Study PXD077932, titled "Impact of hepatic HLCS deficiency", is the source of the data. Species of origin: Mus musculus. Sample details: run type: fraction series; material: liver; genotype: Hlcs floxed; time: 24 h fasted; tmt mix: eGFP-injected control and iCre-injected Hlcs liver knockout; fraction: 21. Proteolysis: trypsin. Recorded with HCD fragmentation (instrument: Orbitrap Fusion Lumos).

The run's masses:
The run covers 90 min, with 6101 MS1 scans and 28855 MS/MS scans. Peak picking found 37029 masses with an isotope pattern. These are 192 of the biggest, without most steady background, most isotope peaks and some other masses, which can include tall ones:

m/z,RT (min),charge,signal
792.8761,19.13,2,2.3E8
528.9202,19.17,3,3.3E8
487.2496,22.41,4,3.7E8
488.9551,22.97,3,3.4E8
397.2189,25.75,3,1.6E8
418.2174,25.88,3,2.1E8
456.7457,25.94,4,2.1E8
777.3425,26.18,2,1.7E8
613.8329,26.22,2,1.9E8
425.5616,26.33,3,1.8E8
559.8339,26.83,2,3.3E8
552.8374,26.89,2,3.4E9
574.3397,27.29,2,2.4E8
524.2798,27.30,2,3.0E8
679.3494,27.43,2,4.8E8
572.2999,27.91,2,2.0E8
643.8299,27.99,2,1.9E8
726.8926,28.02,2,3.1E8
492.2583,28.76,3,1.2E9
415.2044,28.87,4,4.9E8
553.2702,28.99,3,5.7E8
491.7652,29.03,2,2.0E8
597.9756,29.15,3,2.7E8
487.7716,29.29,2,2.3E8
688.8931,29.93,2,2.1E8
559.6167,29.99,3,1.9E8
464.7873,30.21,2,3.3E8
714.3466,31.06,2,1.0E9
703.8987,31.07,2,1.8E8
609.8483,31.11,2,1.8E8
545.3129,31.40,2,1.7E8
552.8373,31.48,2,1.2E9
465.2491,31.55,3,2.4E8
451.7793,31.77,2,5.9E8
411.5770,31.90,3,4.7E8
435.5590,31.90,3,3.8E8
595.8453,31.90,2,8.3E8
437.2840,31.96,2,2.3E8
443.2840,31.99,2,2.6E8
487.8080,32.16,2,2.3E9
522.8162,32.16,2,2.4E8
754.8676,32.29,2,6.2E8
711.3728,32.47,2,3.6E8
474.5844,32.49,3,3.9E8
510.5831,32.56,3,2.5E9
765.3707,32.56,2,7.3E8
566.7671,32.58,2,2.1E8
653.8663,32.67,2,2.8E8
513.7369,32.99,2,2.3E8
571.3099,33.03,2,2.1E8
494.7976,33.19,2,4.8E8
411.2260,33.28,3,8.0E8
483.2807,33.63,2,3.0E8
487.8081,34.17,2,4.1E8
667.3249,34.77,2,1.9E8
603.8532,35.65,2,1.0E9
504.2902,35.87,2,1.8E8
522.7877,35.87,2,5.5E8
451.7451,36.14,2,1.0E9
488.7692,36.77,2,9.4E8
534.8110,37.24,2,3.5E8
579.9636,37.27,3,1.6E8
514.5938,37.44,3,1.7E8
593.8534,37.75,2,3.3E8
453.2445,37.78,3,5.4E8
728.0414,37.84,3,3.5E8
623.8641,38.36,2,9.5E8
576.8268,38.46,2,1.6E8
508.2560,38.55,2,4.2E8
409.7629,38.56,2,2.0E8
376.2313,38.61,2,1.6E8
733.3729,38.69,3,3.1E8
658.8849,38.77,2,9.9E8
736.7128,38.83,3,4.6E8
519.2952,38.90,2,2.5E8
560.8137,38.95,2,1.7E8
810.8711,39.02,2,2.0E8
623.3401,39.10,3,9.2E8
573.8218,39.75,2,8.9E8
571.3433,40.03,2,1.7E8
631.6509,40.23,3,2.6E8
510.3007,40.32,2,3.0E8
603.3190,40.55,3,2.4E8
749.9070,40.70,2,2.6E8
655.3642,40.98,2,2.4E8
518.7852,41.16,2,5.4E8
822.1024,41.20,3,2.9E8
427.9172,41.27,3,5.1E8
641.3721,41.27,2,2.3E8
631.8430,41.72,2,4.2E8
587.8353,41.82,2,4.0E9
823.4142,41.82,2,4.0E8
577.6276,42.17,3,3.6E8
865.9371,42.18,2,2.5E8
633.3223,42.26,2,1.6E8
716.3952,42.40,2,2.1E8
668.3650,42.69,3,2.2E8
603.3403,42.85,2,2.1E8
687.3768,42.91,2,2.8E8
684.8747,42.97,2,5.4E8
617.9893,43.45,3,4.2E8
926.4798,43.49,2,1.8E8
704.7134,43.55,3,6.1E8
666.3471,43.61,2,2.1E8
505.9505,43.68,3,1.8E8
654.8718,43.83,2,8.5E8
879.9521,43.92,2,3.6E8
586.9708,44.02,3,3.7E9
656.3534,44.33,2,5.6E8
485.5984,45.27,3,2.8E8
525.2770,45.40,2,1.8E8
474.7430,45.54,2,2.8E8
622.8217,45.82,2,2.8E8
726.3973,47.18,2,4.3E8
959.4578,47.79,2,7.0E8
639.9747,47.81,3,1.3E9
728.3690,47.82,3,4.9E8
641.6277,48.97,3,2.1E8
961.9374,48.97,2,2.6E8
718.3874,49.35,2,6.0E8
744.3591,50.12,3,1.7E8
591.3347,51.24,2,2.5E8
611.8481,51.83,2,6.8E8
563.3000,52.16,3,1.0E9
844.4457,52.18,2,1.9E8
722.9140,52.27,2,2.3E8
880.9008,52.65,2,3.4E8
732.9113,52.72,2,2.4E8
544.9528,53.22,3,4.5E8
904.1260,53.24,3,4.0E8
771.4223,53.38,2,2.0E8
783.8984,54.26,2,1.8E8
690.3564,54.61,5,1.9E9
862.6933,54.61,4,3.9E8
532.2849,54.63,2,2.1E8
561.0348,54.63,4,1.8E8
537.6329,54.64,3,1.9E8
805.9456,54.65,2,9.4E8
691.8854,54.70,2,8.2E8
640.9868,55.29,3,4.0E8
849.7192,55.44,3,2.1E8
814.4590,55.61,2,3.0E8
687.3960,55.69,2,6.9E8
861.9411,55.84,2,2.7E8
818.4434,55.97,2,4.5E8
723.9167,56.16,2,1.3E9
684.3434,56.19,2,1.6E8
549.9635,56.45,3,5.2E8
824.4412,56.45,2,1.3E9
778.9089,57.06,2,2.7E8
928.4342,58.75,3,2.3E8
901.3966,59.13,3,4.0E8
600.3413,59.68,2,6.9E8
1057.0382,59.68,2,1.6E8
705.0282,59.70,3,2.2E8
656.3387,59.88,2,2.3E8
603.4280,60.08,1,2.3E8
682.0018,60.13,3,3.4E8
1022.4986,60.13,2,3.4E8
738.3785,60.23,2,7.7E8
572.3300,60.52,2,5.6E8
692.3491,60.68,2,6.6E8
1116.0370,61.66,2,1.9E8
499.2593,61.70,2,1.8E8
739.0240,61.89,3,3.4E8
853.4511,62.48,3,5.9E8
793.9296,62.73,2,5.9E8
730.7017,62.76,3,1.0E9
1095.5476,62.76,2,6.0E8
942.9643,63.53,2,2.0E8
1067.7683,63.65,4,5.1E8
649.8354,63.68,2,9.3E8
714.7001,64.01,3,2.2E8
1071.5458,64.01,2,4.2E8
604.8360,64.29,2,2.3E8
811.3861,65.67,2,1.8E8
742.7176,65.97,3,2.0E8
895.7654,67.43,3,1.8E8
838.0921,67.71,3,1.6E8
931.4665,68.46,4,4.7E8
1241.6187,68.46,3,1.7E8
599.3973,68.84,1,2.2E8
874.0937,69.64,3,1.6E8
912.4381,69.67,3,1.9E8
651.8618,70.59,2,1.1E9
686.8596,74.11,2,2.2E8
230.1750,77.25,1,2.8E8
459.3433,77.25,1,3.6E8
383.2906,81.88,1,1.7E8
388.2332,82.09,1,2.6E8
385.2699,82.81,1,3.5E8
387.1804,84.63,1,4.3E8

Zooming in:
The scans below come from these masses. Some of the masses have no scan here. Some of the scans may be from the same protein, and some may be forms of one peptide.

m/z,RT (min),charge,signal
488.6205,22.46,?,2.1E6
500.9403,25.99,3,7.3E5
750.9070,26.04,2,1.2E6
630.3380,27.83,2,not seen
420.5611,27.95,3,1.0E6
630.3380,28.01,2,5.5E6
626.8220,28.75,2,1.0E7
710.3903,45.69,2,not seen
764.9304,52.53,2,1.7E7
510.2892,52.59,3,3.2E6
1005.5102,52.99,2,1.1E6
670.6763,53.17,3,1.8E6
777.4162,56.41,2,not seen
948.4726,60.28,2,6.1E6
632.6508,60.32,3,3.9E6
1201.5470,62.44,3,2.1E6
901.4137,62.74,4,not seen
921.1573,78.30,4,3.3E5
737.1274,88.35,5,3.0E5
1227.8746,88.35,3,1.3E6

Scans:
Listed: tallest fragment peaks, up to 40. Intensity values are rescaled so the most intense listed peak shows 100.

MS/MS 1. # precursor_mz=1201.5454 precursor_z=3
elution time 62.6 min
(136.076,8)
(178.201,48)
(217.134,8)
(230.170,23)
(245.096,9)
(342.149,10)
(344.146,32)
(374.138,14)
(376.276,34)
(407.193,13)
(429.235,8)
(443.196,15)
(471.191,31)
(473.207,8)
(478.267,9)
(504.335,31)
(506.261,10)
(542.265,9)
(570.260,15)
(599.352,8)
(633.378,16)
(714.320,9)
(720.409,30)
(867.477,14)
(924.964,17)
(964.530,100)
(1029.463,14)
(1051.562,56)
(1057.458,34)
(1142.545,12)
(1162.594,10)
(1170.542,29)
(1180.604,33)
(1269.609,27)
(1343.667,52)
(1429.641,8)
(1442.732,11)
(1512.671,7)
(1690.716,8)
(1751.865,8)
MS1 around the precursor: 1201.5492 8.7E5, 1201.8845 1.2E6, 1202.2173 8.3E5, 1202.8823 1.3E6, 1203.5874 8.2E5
Matched peaks: y(1) 376.276, y(2) 504.335, y(3) 633.378, y(4) 720.409, y(5) 867.477, y(6) 964.530, y(7) 1051.562, y(8) 1180.604, y(9) 1343.667, y(10) 1442.732, b(3) 344.146, b(9) 1057.458, b(10) 1170.542, b(11) 1269.609, b(12) 1429.641, b(14) 1690.716, y(8)-H2O 1162.594, y(13)-CH4SO 1751.865, b(13)-H2O 1512.671, a(9) 1029.463, a(10) 1142.545, PM[Oxidation] internal 245.096, PPM[Oxidation] internal 342.149, PM[Oxidation]E internal 374.138, PPM[Oxidation]E internal 471.191, PM[Oxidation]EV internal 473.207, PPM[Oxidation]EV internal 570.260, imm. Y 136.076, cleaved tag 230.170
First choice: IDDIYGDQHLVC[Carbamidomethyl]TC[Carbamidomethyl]PPM[Oxidation]EVYESPFSEQK[TMT6plex], probability 0.90; or IDDIYGDQHLVC[Carbamidomethyl]TC[Carbamidomethyl]PP[Oxidation]MEVYESPFSEQK[TMT6plex], probability 0.05; or IDDIYGDQHLVC[Carbamidomethyl]TC[Carbamidomethyl]P[Oxidation]PMEVYESPFSEQK[TMT6plex], probability 0.05
The site of the modification is ambiguous.

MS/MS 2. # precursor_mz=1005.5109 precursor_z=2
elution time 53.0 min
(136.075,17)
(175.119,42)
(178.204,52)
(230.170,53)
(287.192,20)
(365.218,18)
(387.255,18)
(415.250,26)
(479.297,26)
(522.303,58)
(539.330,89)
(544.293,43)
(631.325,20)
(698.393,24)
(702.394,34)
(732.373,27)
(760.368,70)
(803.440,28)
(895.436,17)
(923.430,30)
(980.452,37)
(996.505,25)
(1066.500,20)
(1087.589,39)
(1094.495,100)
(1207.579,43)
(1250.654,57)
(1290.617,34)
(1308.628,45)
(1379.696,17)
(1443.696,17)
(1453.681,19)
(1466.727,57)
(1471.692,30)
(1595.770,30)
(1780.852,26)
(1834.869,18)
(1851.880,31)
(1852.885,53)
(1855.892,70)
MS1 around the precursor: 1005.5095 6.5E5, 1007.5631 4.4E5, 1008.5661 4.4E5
Matched peaks: y(1) 175.119, y(5) 539.330, y(6) 702.394, y(7) 803.440, y(10) 1087.589, y(11) 1250.654, y(12) 1379.696, y(13) 1466.727, y(14) 1595.770, b(1) 287.192, b(2) 415.250, b(3) 544.293, b(4) 631.325, b(5) 760.368, b(6) 923.430, b(7) 980.452, b(8) 1094.495, b(9) 1207.579, b(10) 1308.628, b(11) 1471.692, y(5)-NH3 522.303, b(10)-H2O 1290.617, b(11)-H2O 1453.681, a(2) 387.255, a(5) 732.373, a(6) 895.436, a(8) 1066.500, a(11) 1443.696, prec-H2O(2+) 996.505, PPAV internal 365.218, imm. Y 136.075, cleaved tag 230.170
First choice: [TMT6plex]-GQESEYGNITYPPAVR, probability 0.99

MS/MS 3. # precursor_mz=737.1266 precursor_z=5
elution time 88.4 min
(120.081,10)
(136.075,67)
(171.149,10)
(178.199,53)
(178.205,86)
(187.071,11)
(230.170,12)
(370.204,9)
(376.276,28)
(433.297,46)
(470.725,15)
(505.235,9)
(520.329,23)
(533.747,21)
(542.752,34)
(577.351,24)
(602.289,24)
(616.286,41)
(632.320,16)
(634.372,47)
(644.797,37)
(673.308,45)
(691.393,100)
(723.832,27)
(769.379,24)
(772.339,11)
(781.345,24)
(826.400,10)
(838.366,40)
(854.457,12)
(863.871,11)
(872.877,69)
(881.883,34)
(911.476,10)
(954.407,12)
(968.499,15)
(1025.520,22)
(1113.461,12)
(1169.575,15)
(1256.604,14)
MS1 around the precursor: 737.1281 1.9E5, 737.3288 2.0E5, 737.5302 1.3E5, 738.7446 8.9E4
Matched peaks: y(1) 376.276, y(2) 433.297, y(3) 520.329, y(4) 577.351, y(5) 634.372, y(6) 691.393, y(7) 854.457, y(8) 911.476, y(9) 968.499, y(10) 1025.520, y(12) 1169.575, y(13) 1256.604, b(6) 632.320, b(7) 769.379, b(8) 826.400, b(10)(2+) 470.725, b(12)(2+) 542.752, b(13)(2+) 616.286, b(14)(2+) 644.797, b(15)(2+) 673.308, b(17)(2+) 781.345, b(19)(2+) 838.366, b(20)(2+) 881.883, b(25)(2+) 1113.461, b(11)-H2O(2+) 505.235, b(12)-H2O(2+) 533.747, b(17)-H2O(2+) 772.339, b(20)-H2O(2+) 872.877, b(21)-H2O(2+) 954.407, GE internal 187.071, imm. F 120.081, imm. Y 136.075, cleaved tag 230.170
First choice: [TMT6plex]-GGSGGSHGGGSGFGGESGGSYGGGEEASGSGGGYGGGSGK[TMT6plex], probability 0.99

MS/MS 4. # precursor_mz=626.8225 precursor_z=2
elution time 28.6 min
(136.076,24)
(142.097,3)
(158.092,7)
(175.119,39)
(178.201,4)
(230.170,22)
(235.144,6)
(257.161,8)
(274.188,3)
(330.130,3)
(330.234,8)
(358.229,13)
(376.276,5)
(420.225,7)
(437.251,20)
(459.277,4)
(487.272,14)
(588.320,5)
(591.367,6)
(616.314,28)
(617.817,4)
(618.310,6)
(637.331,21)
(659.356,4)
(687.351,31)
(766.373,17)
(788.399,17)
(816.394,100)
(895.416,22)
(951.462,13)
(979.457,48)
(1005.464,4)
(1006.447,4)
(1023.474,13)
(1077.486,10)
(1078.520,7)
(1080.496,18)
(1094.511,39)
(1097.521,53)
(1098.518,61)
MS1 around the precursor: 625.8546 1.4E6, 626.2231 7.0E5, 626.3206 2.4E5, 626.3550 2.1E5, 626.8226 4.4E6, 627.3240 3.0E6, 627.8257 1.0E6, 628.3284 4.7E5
Matched peaks: y(1) 175.119, y(2) 274.188, y(3) 437.251, y(5) 637.331, y(6) 766.373, y(7) 895.416, b(1) 358.229, b(2) 487.272, b(3) 616.314, b(4) 687.351, b(5) 816.394, b(6) 979.457, b(7) 1078.520, y(1)-NH3 158.092, y(2)-NH3 257.161, y(3)-NH3 420.225, a(1) 330.234, a(2) 459.277, a(3) 588.320, a(4) 659.356, a(5) 788.399, a(6) 951.462, prec-H2O(2+) 617.817, prec-NH3(2+) 618.310, EEA internal 330.130, imm. Y 136.076, cleaved tag 230.170
First choice: [TMT6plex]-QEEAEYVR, probability 0.99

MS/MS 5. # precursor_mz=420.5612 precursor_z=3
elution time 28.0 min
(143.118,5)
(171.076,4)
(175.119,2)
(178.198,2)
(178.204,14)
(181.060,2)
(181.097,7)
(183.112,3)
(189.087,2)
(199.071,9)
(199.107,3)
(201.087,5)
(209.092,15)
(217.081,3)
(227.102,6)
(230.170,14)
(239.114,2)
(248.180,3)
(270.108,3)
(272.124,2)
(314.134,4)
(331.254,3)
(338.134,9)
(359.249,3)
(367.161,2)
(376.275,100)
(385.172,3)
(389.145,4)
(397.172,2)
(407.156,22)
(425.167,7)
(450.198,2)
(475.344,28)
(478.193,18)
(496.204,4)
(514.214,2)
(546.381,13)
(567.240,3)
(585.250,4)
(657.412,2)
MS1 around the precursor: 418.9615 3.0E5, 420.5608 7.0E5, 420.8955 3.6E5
Matched peaks: y(1) 376.275, y(2) 475.344, y(3) 546.381, b(2) 227.102, b(5) 514.214, b(6) 585.250, y(1)-NH3 359.249, y(4)-H2O 657.412, b(2)-H2O 209.092, b(3)-H2O 338.134, b(4)-H2O 425.167, b(5)-H2O 496.204, b(6)-H2O 567.240, a(2) 199.107, ES-CO internal 189.087, ES-H2O internal 199.071, AE internal 201.087, ES internal 217.081, AAE internal 272.124, PES internal 314.134, PESA internal 385.172, cleaved tag 230.170
First choice: EPESAAEAVK[TMT6plex], probability 0.99

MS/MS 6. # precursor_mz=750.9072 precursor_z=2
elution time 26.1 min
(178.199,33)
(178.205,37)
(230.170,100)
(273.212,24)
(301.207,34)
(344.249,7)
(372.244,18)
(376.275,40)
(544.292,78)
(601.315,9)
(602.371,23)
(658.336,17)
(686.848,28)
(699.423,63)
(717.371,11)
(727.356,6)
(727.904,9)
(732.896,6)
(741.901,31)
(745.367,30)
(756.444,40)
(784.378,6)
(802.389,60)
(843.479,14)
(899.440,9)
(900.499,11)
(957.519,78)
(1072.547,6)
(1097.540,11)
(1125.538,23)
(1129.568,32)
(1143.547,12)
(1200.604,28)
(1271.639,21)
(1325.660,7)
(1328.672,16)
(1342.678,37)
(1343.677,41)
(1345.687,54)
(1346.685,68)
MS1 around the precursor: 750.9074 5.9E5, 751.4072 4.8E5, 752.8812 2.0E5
Matched peaks: y(1) 376.275, y(3) 602.371, y(4) 699.423, y(5) 756.444, y(6) 843.479, y(7) 900.499, y(8) 957.519, y(9) 1072.547, y(10) 1129.568, y(11) 1200.604, b(1) 301.207, b(2) 372.244, b(4) 544.292, b(5) 601.315, b(6) 658.336, b(7) 745.367, b(8) 802.389, b(9) 899.440, b(11) 1125.538, b(7)-H2O 727.356, b(8)-H2O 784.378, a(1) 273.212, a(2) 344.249, a(7) 717.371, a(11) 1097.540, prec-H2O(2+) 741.901, cleaved tag 230.170
First choice: [TMT6plex]-AAGDGGSGPPEK[TMT6plex], probability 0.99

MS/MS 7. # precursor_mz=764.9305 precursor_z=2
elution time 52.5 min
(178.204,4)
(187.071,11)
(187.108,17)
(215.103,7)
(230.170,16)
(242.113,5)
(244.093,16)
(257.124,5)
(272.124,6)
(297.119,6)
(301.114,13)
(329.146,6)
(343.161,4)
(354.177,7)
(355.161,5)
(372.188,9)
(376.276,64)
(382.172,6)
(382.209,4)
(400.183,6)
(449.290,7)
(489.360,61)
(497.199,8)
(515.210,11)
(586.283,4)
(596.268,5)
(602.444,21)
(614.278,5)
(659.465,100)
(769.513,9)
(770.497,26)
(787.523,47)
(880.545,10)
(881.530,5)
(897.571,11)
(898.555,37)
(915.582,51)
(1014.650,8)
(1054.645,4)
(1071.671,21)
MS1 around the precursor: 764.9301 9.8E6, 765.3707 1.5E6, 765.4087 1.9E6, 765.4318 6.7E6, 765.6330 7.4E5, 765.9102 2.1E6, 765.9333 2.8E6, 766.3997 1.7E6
Matched peaks: y(1) 376.276, y(2) 489.360, y(3) 602.444, y(4) 659.465, y(5) 787.523, y(6) 915.582, y(7) 1014.650, y(8) 1071.671, b(2) 215.103, b(3) 272.124, b(4) 329.146, b(6) 515.210, b(7) 614.278, y(5)-NH3 770.497, y(6)-NH3 898.555, y(8)-NH3 1054.645, b(6)-H2O 497.199, b(7)-H2O 596.268, a(2) 187.108, a(7) 586.283, GE internal 187.071, GGE internal 244.093, QQ internal 257.124, GGEG internal 301.114, VGGE internal 343.161, cleaved tag 230.170
First choice: DVGGEGVQQGLLK[TMT6plex], probability 0.99

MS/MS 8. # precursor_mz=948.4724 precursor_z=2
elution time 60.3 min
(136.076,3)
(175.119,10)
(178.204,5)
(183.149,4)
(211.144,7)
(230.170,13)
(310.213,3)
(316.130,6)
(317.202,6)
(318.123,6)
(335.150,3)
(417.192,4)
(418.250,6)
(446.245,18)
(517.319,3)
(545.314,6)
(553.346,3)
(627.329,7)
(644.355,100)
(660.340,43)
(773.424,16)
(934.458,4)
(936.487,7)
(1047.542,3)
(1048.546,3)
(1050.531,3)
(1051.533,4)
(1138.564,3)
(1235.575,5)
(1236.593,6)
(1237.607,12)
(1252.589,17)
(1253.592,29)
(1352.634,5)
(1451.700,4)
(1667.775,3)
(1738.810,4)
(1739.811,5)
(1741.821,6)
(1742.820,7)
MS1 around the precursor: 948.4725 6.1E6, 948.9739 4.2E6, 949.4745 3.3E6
Matched peaks: y(1) 175.119, y(2) 335.150, y(5) 644.355, y(10) 1236.593, b(1) 317.202, b(2) 446.245, b(3) 545.314, b(4) 660.340, b(5) 773.424, b(6) 936.487, b(7) 1050.531, b(9) 1252.589, y(2)-NH3 318.123, y(3)-NH3 417.192, y(5)-NH3 627.329, a(2) 418.250, a(3) 517.319, PL-CO internal 183.149, PL internal 211.144, PLV internal 310.213, imm. Y 136.076, cleaved tag 230.170
First choice: [TMT6plex]-SEVDLYNSDPLVC[Carbamidomethyl]R, probability 0.99

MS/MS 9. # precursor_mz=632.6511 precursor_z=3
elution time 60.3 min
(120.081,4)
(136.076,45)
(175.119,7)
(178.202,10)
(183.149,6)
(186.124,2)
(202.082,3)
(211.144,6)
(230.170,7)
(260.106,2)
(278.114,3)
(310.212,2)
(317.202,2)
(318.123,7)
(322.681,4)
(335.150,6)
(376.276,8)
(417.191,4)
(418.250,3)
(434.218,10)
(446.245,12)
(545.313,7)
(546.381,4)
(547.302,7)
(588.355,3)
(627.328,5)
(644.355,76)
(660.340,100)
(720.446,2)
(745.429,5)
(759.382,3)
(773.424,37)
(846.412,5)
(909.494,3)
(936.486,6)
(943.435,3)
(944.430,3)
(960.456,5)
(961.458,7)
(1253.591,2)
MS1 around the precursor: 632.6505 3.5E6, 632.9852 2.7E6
The same neutral mass as scan 8, at another charge and at about the same time. Shared peaks include that scan's b(2), b(3), b(4), b(5), b(6), y(1), y(2) and y(5).
Matched peaks: y(1) 175.119, y(2) 335.150, y(3) 434.218, y(4) 547.302, y(5) 644.355, y(5)(2+) 322.681, y(6) 759.382, y(7) 846.412, y(8) 960.456, b(1) 317.202, b(2) 446.245, b(3) 545.313, b(4) 660.340, b(5) 773.424, b(6) 936.486, y(2)-NH3 318.123, y(3)-NH3 417.191, y(5)-NH3 627.328, y(8)-NH3 943.435, a(2) 418.250, a(5) 745.429, PL-CO internal 183.149, NS internal 202.082, PL internal 211.144, VC[Carbamidomethyl] internal 260.106, YN internal 278.114, PLV internal 310.212, imm. Y 136.076, cleaved tag 230.170
First choice: [TMT6plex]-SEVDLYNSDPLVC[Carbamidomethyl]R, probability 0.99

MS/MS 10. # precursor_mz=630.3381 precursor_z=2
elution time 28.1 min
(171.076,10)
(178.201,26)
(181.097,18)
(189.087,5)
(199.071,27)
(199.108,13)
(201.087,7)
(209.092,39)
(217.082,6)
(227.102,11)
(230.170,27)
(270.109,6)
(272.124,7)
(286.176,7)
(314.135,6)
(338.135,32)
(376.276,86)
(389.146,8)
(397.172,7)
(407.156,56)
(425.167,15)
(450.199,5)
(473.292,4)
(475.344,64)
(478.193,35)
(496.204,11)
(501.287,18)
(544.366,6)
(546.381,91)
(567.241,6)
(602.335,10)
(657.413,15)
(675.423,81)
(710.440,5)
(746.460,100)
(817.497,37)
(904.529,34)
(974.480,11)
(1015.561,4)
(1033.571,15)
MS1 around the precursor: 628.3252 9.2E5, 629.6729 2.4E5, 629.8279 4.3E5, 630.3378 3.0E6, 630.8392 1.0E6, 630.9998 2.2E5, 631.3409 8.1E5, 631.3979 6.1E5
Same neutral mass as scan 5, at another charge and at about the same time. Shared peaks include scan 5's b(2), y(1), y(2) and y(3).
Matched peaks: y(1) 376.276, y(2) 475.344, y(3) 546.381, y(4) 675.423, y(5) 746.460, y(6) 817.497, y(7) 904.529, y(8) 1033.571, b(2) 227.102, y(4)-H2O 657.413, y(8)-H2O 1015.561, b(2)-H2O 209.092, b(3)-H2O 338.135, b(4)-H2O 425.167, b(5)-H2O 496.204, b(6)-H2O 567.241, a(2) 199.108, ES-CO internal 189.087, ES-H2O internal 199.071, AE internal 201.087, ES internal 217.082, AAE internal 272.124, PES internal 314.135, cleaved tag 230.170
First choice: EPESAAEAVK[TMT6plex], probability 0.99

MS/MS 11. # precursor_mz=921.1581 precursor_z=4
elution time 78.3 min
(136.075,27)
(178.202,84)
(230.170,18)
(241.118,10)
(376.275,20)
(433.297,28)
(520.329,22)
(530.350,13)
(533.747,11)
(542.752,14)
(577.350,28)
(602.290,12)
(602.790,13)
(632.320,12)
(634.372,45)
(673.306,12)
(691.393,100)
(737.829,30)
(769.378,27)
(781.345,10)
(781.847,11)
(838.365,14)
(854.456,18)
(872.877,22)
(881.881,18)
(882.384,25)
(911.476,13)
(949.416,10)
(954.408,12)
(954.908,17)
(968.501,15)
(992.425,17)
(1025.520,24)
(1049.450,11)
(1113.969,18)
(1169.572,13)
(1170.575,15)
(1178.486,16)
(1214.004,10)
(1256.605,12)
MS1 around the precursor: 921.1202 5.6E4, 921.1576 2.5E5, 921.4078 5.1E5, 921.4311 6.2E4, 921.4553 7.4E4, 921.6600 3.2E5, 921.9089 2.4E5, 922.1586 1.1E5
Same neutral mass as scan 3, at another charge, but 10 min earlier. Shared peaks include that scan's y(5), y(6), y(7), y(8), y(9), y(10), y(12) and y(13).
Matched peaks: y(1) 376.275, y(2) 433.297, y(3) 520.329, y(4) 577.350, y(5) 634.372, y(6) 691.393, y(7) 854.456, y(8) 911.476, y(9) 968.501, y(10) 1025.520, y(12) 1169.572, y(13) 1256.605, b(6) 632.320, b(7) 769.378, b(12)(2+) 542.752, b(15)(2+) 673.306, b(16)(2+) 737.829, b(17)(2+) 781.345, b(19)(2+) 838.365, b(20)(2+) 881.881, b(12)-H2O(2+) 533.747, b(20)-H2O(2+) 872.877, b(21)-H2O(2+) 954.408, imm. Y 136.075, cleaved tag 230.170, b(17)(2+) 13C 781.847, b(20)(2+) 13C 882.384, b(21)-H2O(2+) 13C 954.908, y(12) 13C 1170.575
First choice: [TMT6plex]-GGSGGSHGGGSGFGGESGGSYGGGEEASGSGGGYGGGSGK[TMT6plex], probability 0.99

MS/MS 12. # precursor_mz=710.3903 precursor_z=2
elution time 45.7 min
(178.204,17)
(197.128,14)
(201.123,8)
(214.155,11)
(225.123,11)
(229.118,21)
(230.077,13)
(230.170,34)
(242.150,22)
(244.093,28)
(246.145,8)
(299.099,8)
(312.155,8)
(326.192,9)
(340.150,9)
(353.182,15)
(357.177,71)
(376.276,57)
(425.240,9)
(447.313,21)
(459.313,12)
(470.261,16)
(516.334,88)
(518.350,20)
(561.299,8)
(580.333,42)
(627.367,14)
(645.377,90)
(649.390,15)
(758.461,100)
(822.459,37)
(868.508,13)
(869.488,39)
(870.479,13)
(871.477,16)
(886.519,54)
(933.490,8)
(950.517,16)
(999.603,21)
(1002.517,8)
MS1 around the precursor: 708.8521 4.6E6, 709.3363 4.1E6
Matched peaks: y(1) 376.276, y(3) 580.333, y(5) 822.459, y(6) 950.517, b(2) 229.118, b(3) 357.177, b(4) 470.261, y(2)-CH4SO 459.313, y(3)-CH4SO 516.334, y(4)-CH4SO 645.377, y(5)-CH4SO 758.461, y(6)-CH4SO 886.519, y(6)-NH3 933.490, y(7)-CH4SO 999.603, b(3)-NH3 340.150, a(2) 201.123, cleaved tag 230.170
First choice: LDQLQLEGM[Oxidation]K[TMT6plex], probability 0.99

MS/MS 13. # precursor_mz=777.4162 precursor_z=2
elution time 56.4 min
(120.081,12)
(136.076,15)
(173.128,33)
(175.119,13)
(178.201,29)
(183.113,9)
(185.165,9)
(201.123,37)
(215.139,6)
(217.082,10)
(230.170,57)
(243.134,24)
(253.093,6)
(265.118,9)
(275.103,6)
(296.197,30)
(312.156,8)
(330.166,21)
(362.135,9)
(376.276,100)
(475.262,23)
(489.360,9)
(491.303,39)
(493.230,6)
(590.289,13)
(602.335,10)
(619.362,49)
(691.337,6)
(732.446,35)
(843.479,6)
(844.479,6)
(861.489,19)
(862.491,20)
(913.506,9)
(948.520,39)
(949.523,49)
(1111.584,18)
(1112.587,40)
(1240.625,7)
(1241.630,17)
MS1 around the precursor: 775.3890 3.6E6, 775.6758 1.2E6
Matched peaks: y(1) 376.276, y(2) 491.303, y(3) 619.362, y(4) 732.446, y(5) 861.489, y(6) 948.520, y(7) 1111.584, y(8) 1240.625, b(2) 201.123, y(3)-NH3 602.335, y(5)-H2O 843.479, b(2)-H2O 183.113, b(3)-H2O 296.197, a(2) 173.128, LE-CO internal 215.139, SE internal 217.082, LE internal 243.134, SLE-H2O internal 312.156, SLE internal 330.166, SLEY internal 493.230, imm. Y 136.076, cleaved tag 230.170, y(5)-H2O 13C 844.479, y(5) 13C 862.491
First choice: ISLEYSELQDK[TMT6plex], probability 0.99

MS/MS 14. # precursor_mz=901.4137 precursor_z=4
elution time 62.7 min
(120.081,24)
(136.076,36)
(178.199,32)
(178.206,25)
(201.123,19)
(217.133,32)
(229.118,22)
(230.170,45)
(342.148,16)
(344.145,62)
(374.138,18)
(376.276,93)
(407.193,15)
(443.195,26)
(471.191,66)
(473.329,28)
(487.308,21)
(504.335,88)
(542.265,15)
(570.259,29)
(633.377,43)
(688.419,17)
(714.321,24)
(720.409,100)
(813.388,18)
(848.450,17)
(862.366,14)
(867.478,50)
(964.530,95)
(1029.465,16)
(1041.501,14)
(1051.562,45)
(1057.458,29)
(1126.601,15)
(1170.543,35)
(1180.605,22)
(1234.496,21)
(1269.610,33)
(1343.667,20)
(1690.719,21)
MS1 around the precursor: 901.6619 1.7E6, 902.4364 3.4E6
The same neutral mass as scan 1, at another charge and at about the same time. Shared peaks include scan 1's y(2), y(3), y(4), y(5), y(6), y(7), y(8) and y(9).
Matched peaks: y(1) 376.276, y(2) 504.335, y(3) 633.377, y(4) 720.409, y(5) 867.478, y(6) 964.530, y(7) 1051.562, y(8) 1180.605, y(9) 1343.667, b(2) 229.118, b(3) 344.145, b(9) 1057.458, b(10) 1170.543, b(11) 1269.610, b(14) 1690.719, y(2)-NH3 487.308, a(2) 201.123, a(9) 1029.465, PPM[Oxidation] internal 342.148, PM[Oxidation]E internal 374.138, PPM[Oxidation]E internal 471.191, PPM[Oxidation]EV internal 570.259, imm. F 120.081, imm. Y 136.076, cleaved tag 230.170
First choice: IDDIYGDQHLVC[Carbamidomethyl]TC[Carbamidomethyl]PPM[Oxidation]EVYESPFSEQK[TMT6plex], probability 0.90

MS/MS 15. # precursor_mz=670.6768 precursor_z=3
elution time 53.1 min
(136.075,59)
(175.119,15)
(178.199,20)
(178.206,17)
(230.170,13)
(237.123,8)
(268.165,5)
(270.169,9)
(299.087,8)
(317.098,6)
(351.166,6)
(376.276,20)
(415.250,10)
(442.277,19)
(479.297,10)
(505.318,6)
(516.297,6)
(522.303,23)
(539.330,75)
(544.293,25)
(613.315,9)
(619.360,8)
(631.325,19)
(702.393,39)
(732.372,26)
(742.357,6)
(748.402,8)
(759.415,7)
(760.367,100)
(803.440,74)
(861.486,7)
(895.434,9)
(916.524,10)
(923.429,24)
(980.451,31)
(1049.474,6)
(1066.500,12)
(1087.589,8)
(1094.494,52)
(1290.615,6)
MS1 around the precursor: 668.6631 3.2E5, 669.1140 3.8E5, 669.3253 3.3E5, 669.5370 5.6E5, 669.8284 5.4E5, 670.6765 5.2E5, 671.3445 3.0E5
The same neutral mass as scan 2, in a different charge state and at about the same time. Recurring here: scan 2's b(6), b(7), b(8), y(1), y(5), y(6), y(7) and y(10).
Matched peaks: y(1) 175.119, y(4) 442.277, y(5) 539.330, y(5)(2+) 270.169, y(6) 702.393, y(7) 803.440, y(8) 916.524, y(10) 1087.589, b(2) 415.250, b(3) 544.293, b(4) 631.325, b(5) 760.367, b(6) 923.429, b(7) 980.451, b(8) 1094.494, y(5)-NH3 522.303, b(4)-H2O 613.315, b(5)-H2O 742.357, b(10)-H2O 1290.615, a(3) 516.297, a(5) 732.372, a(6) 895.434, a(8) 1066.500, PAV internal 268.165, imm. Y 136.075, cleaved tag 230.170
First choice: [TMT6plex]-GQESEYGNITYPPAVR, probability 0.99

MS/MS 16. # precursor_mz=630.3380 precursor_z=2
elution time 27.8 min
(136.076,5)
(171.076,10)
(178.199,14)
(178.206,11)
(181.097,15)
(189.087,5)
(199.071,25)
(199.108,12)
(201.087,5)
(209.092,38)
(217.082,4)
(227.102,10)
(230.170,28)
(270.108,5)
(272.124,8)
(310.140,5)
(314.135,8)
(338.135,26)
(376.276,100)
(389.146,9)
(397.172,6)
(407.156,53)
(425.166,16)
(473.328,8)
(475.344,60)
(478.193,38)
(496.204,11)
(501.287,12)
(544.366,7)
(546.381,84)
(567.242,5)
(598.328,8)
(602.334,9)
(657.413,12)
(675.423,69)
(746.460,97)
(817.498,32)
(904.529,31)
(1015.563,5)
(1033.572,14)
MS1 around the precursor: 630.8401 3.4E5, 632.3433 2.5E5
The same precursor as scan 10 and at about the same time. Shared peaks include that scan's y(1), y(2), y(3), y(4), y(5), y(6), y(7) and y(8).
Matched peaks: y(1) 376.276, y(2) 475.344, y(3) 546.381, y(4) 675.423, y(5) 746.460, y(6) 817.498, y(7) 904.529, y(8) 1033.572, b(2) 227.102, y(4)-H2O 657.413, y(8)-H2O 1015.563, b(2)-H2O 209.092, b(3)-H2O 338.135, b(4)-H2O 425.166, b(5)-H2O 496.204, b(6)-H2O 567.242, a(2) 199.108, ES-CO internal 189.087, ES-H2O internal 199.071, AE internal 201.087, ES internal 217.082, AAE internal 272.124, PES internal 314.135, cleaved tag 230.170
First choice: EPESAAEAVK[TMT6plex], probability 0.99

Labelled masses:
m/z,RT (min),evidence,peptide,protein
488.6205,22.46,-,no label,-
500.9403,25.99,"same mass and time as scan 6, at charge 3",[TMT6plex]-AAGDGGSGPPEK[TMT6plex],Rnf40
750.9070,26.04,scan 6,[TMT6plex]-AAGDGGSGPPEK[TMT6plex],Rnf40
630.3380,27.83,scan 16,EPESAAEAVK[TMT6plex],Clpx
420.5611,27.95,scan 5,EPESAAEAVK[TMT6plex],Clpx
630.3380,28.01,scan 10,EPESAAEAVK[TMT6plex],Clpx
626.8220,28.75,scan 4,[TMT6plex]-QEEAEYVR,Crk
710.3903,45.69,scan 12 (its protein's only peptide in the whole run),LDQLQLEGM[Oxidation]K[TMT6plex],Pnpla8 (rests on one peptide)
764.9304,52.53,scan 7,DVGGEGVQQGLLK[TMT6plex],Clpx
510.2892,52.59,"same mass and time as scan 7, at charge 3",DVGGEGVQQGLLK[TMT6plex],Clpx
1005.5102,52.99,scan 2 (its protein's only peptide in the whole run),[TMT6plex]-GQESEYGNITYPPAVR,Ptpn6 (rests on one peptide)
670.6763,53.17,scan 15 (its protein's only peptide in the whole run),[TMT6plex]-GQESEYGNITYPPAVR,Ptpn6 (rests on one peptide)
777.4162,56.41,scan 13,ISLEYSELQDK[TMT6plex],Rnf40
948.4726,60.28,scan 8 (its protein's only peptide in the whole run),[TMT6plex]-SEVDLYNSDPLVC[Carbamidomethyl]R,Mgll (rests on one peptide)
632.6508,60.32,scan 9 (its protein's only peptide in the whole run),[TMT6plex]-SEVDLYNSDPLVC[Carbamidomethyl]R,Mgll (rests on one peptide)
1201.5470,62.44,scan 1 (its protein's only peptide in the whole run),IDDIYGDQHLVC[Carbamidomethyl]TC[Carbamidomethyl]PPM[Oxidation]EVYESPFSEQK[TMT6plex] (site uncertain),Gldc (rests on one peptide)
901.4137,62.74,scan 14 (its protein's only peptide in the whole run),IDDIYGDQHLVC[Carbamidomethyl]TC[Carbamidomethyl]PPM[Oxidation]EVYESPFSEQK[TMT6plex],Gldc (rests on one peptide)
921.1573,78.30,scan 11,[TMT6plex]-GGSGGSHGGGSGFGGESGGSYGGGEEASGSGGGYGGGSGK[TMT6plex],"KRT9 of Homo sapiens (or a close relative), a contaminant"
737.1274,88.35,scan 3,[TMT6plex]-GGSGGSHGGGSGFGGESGGSYGGGEEASGSGGGYGGGSGK[TMT6plex],"KRT9 of Homo sapiens (or a close relative), a contaminant"
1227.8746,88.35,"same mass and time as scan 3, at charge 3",[TMT6plex]-GGSGGSHGGGSGFGGESGGSYGGGEEASGSGGGYGGGSGK[TMT6plex],"KRT9 of Homo sapiens (or a close relative), a contaminant"

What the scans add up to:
- Scans 5, 7, 10 and 16: 2 peptides of ATP-dependent clpX-like chaperone, mitochondrial (Clpx, Q9JHS4). These scans cover residues 150-159 and 375-387 of its 634 residues.
- Scans 6 and 13: 2 peptides of E3 ubiquitin-protein ligase BRE1B (Rnf40, Q3U319). These scans cover residues 9-20 and 254-264 of its 1001 residues.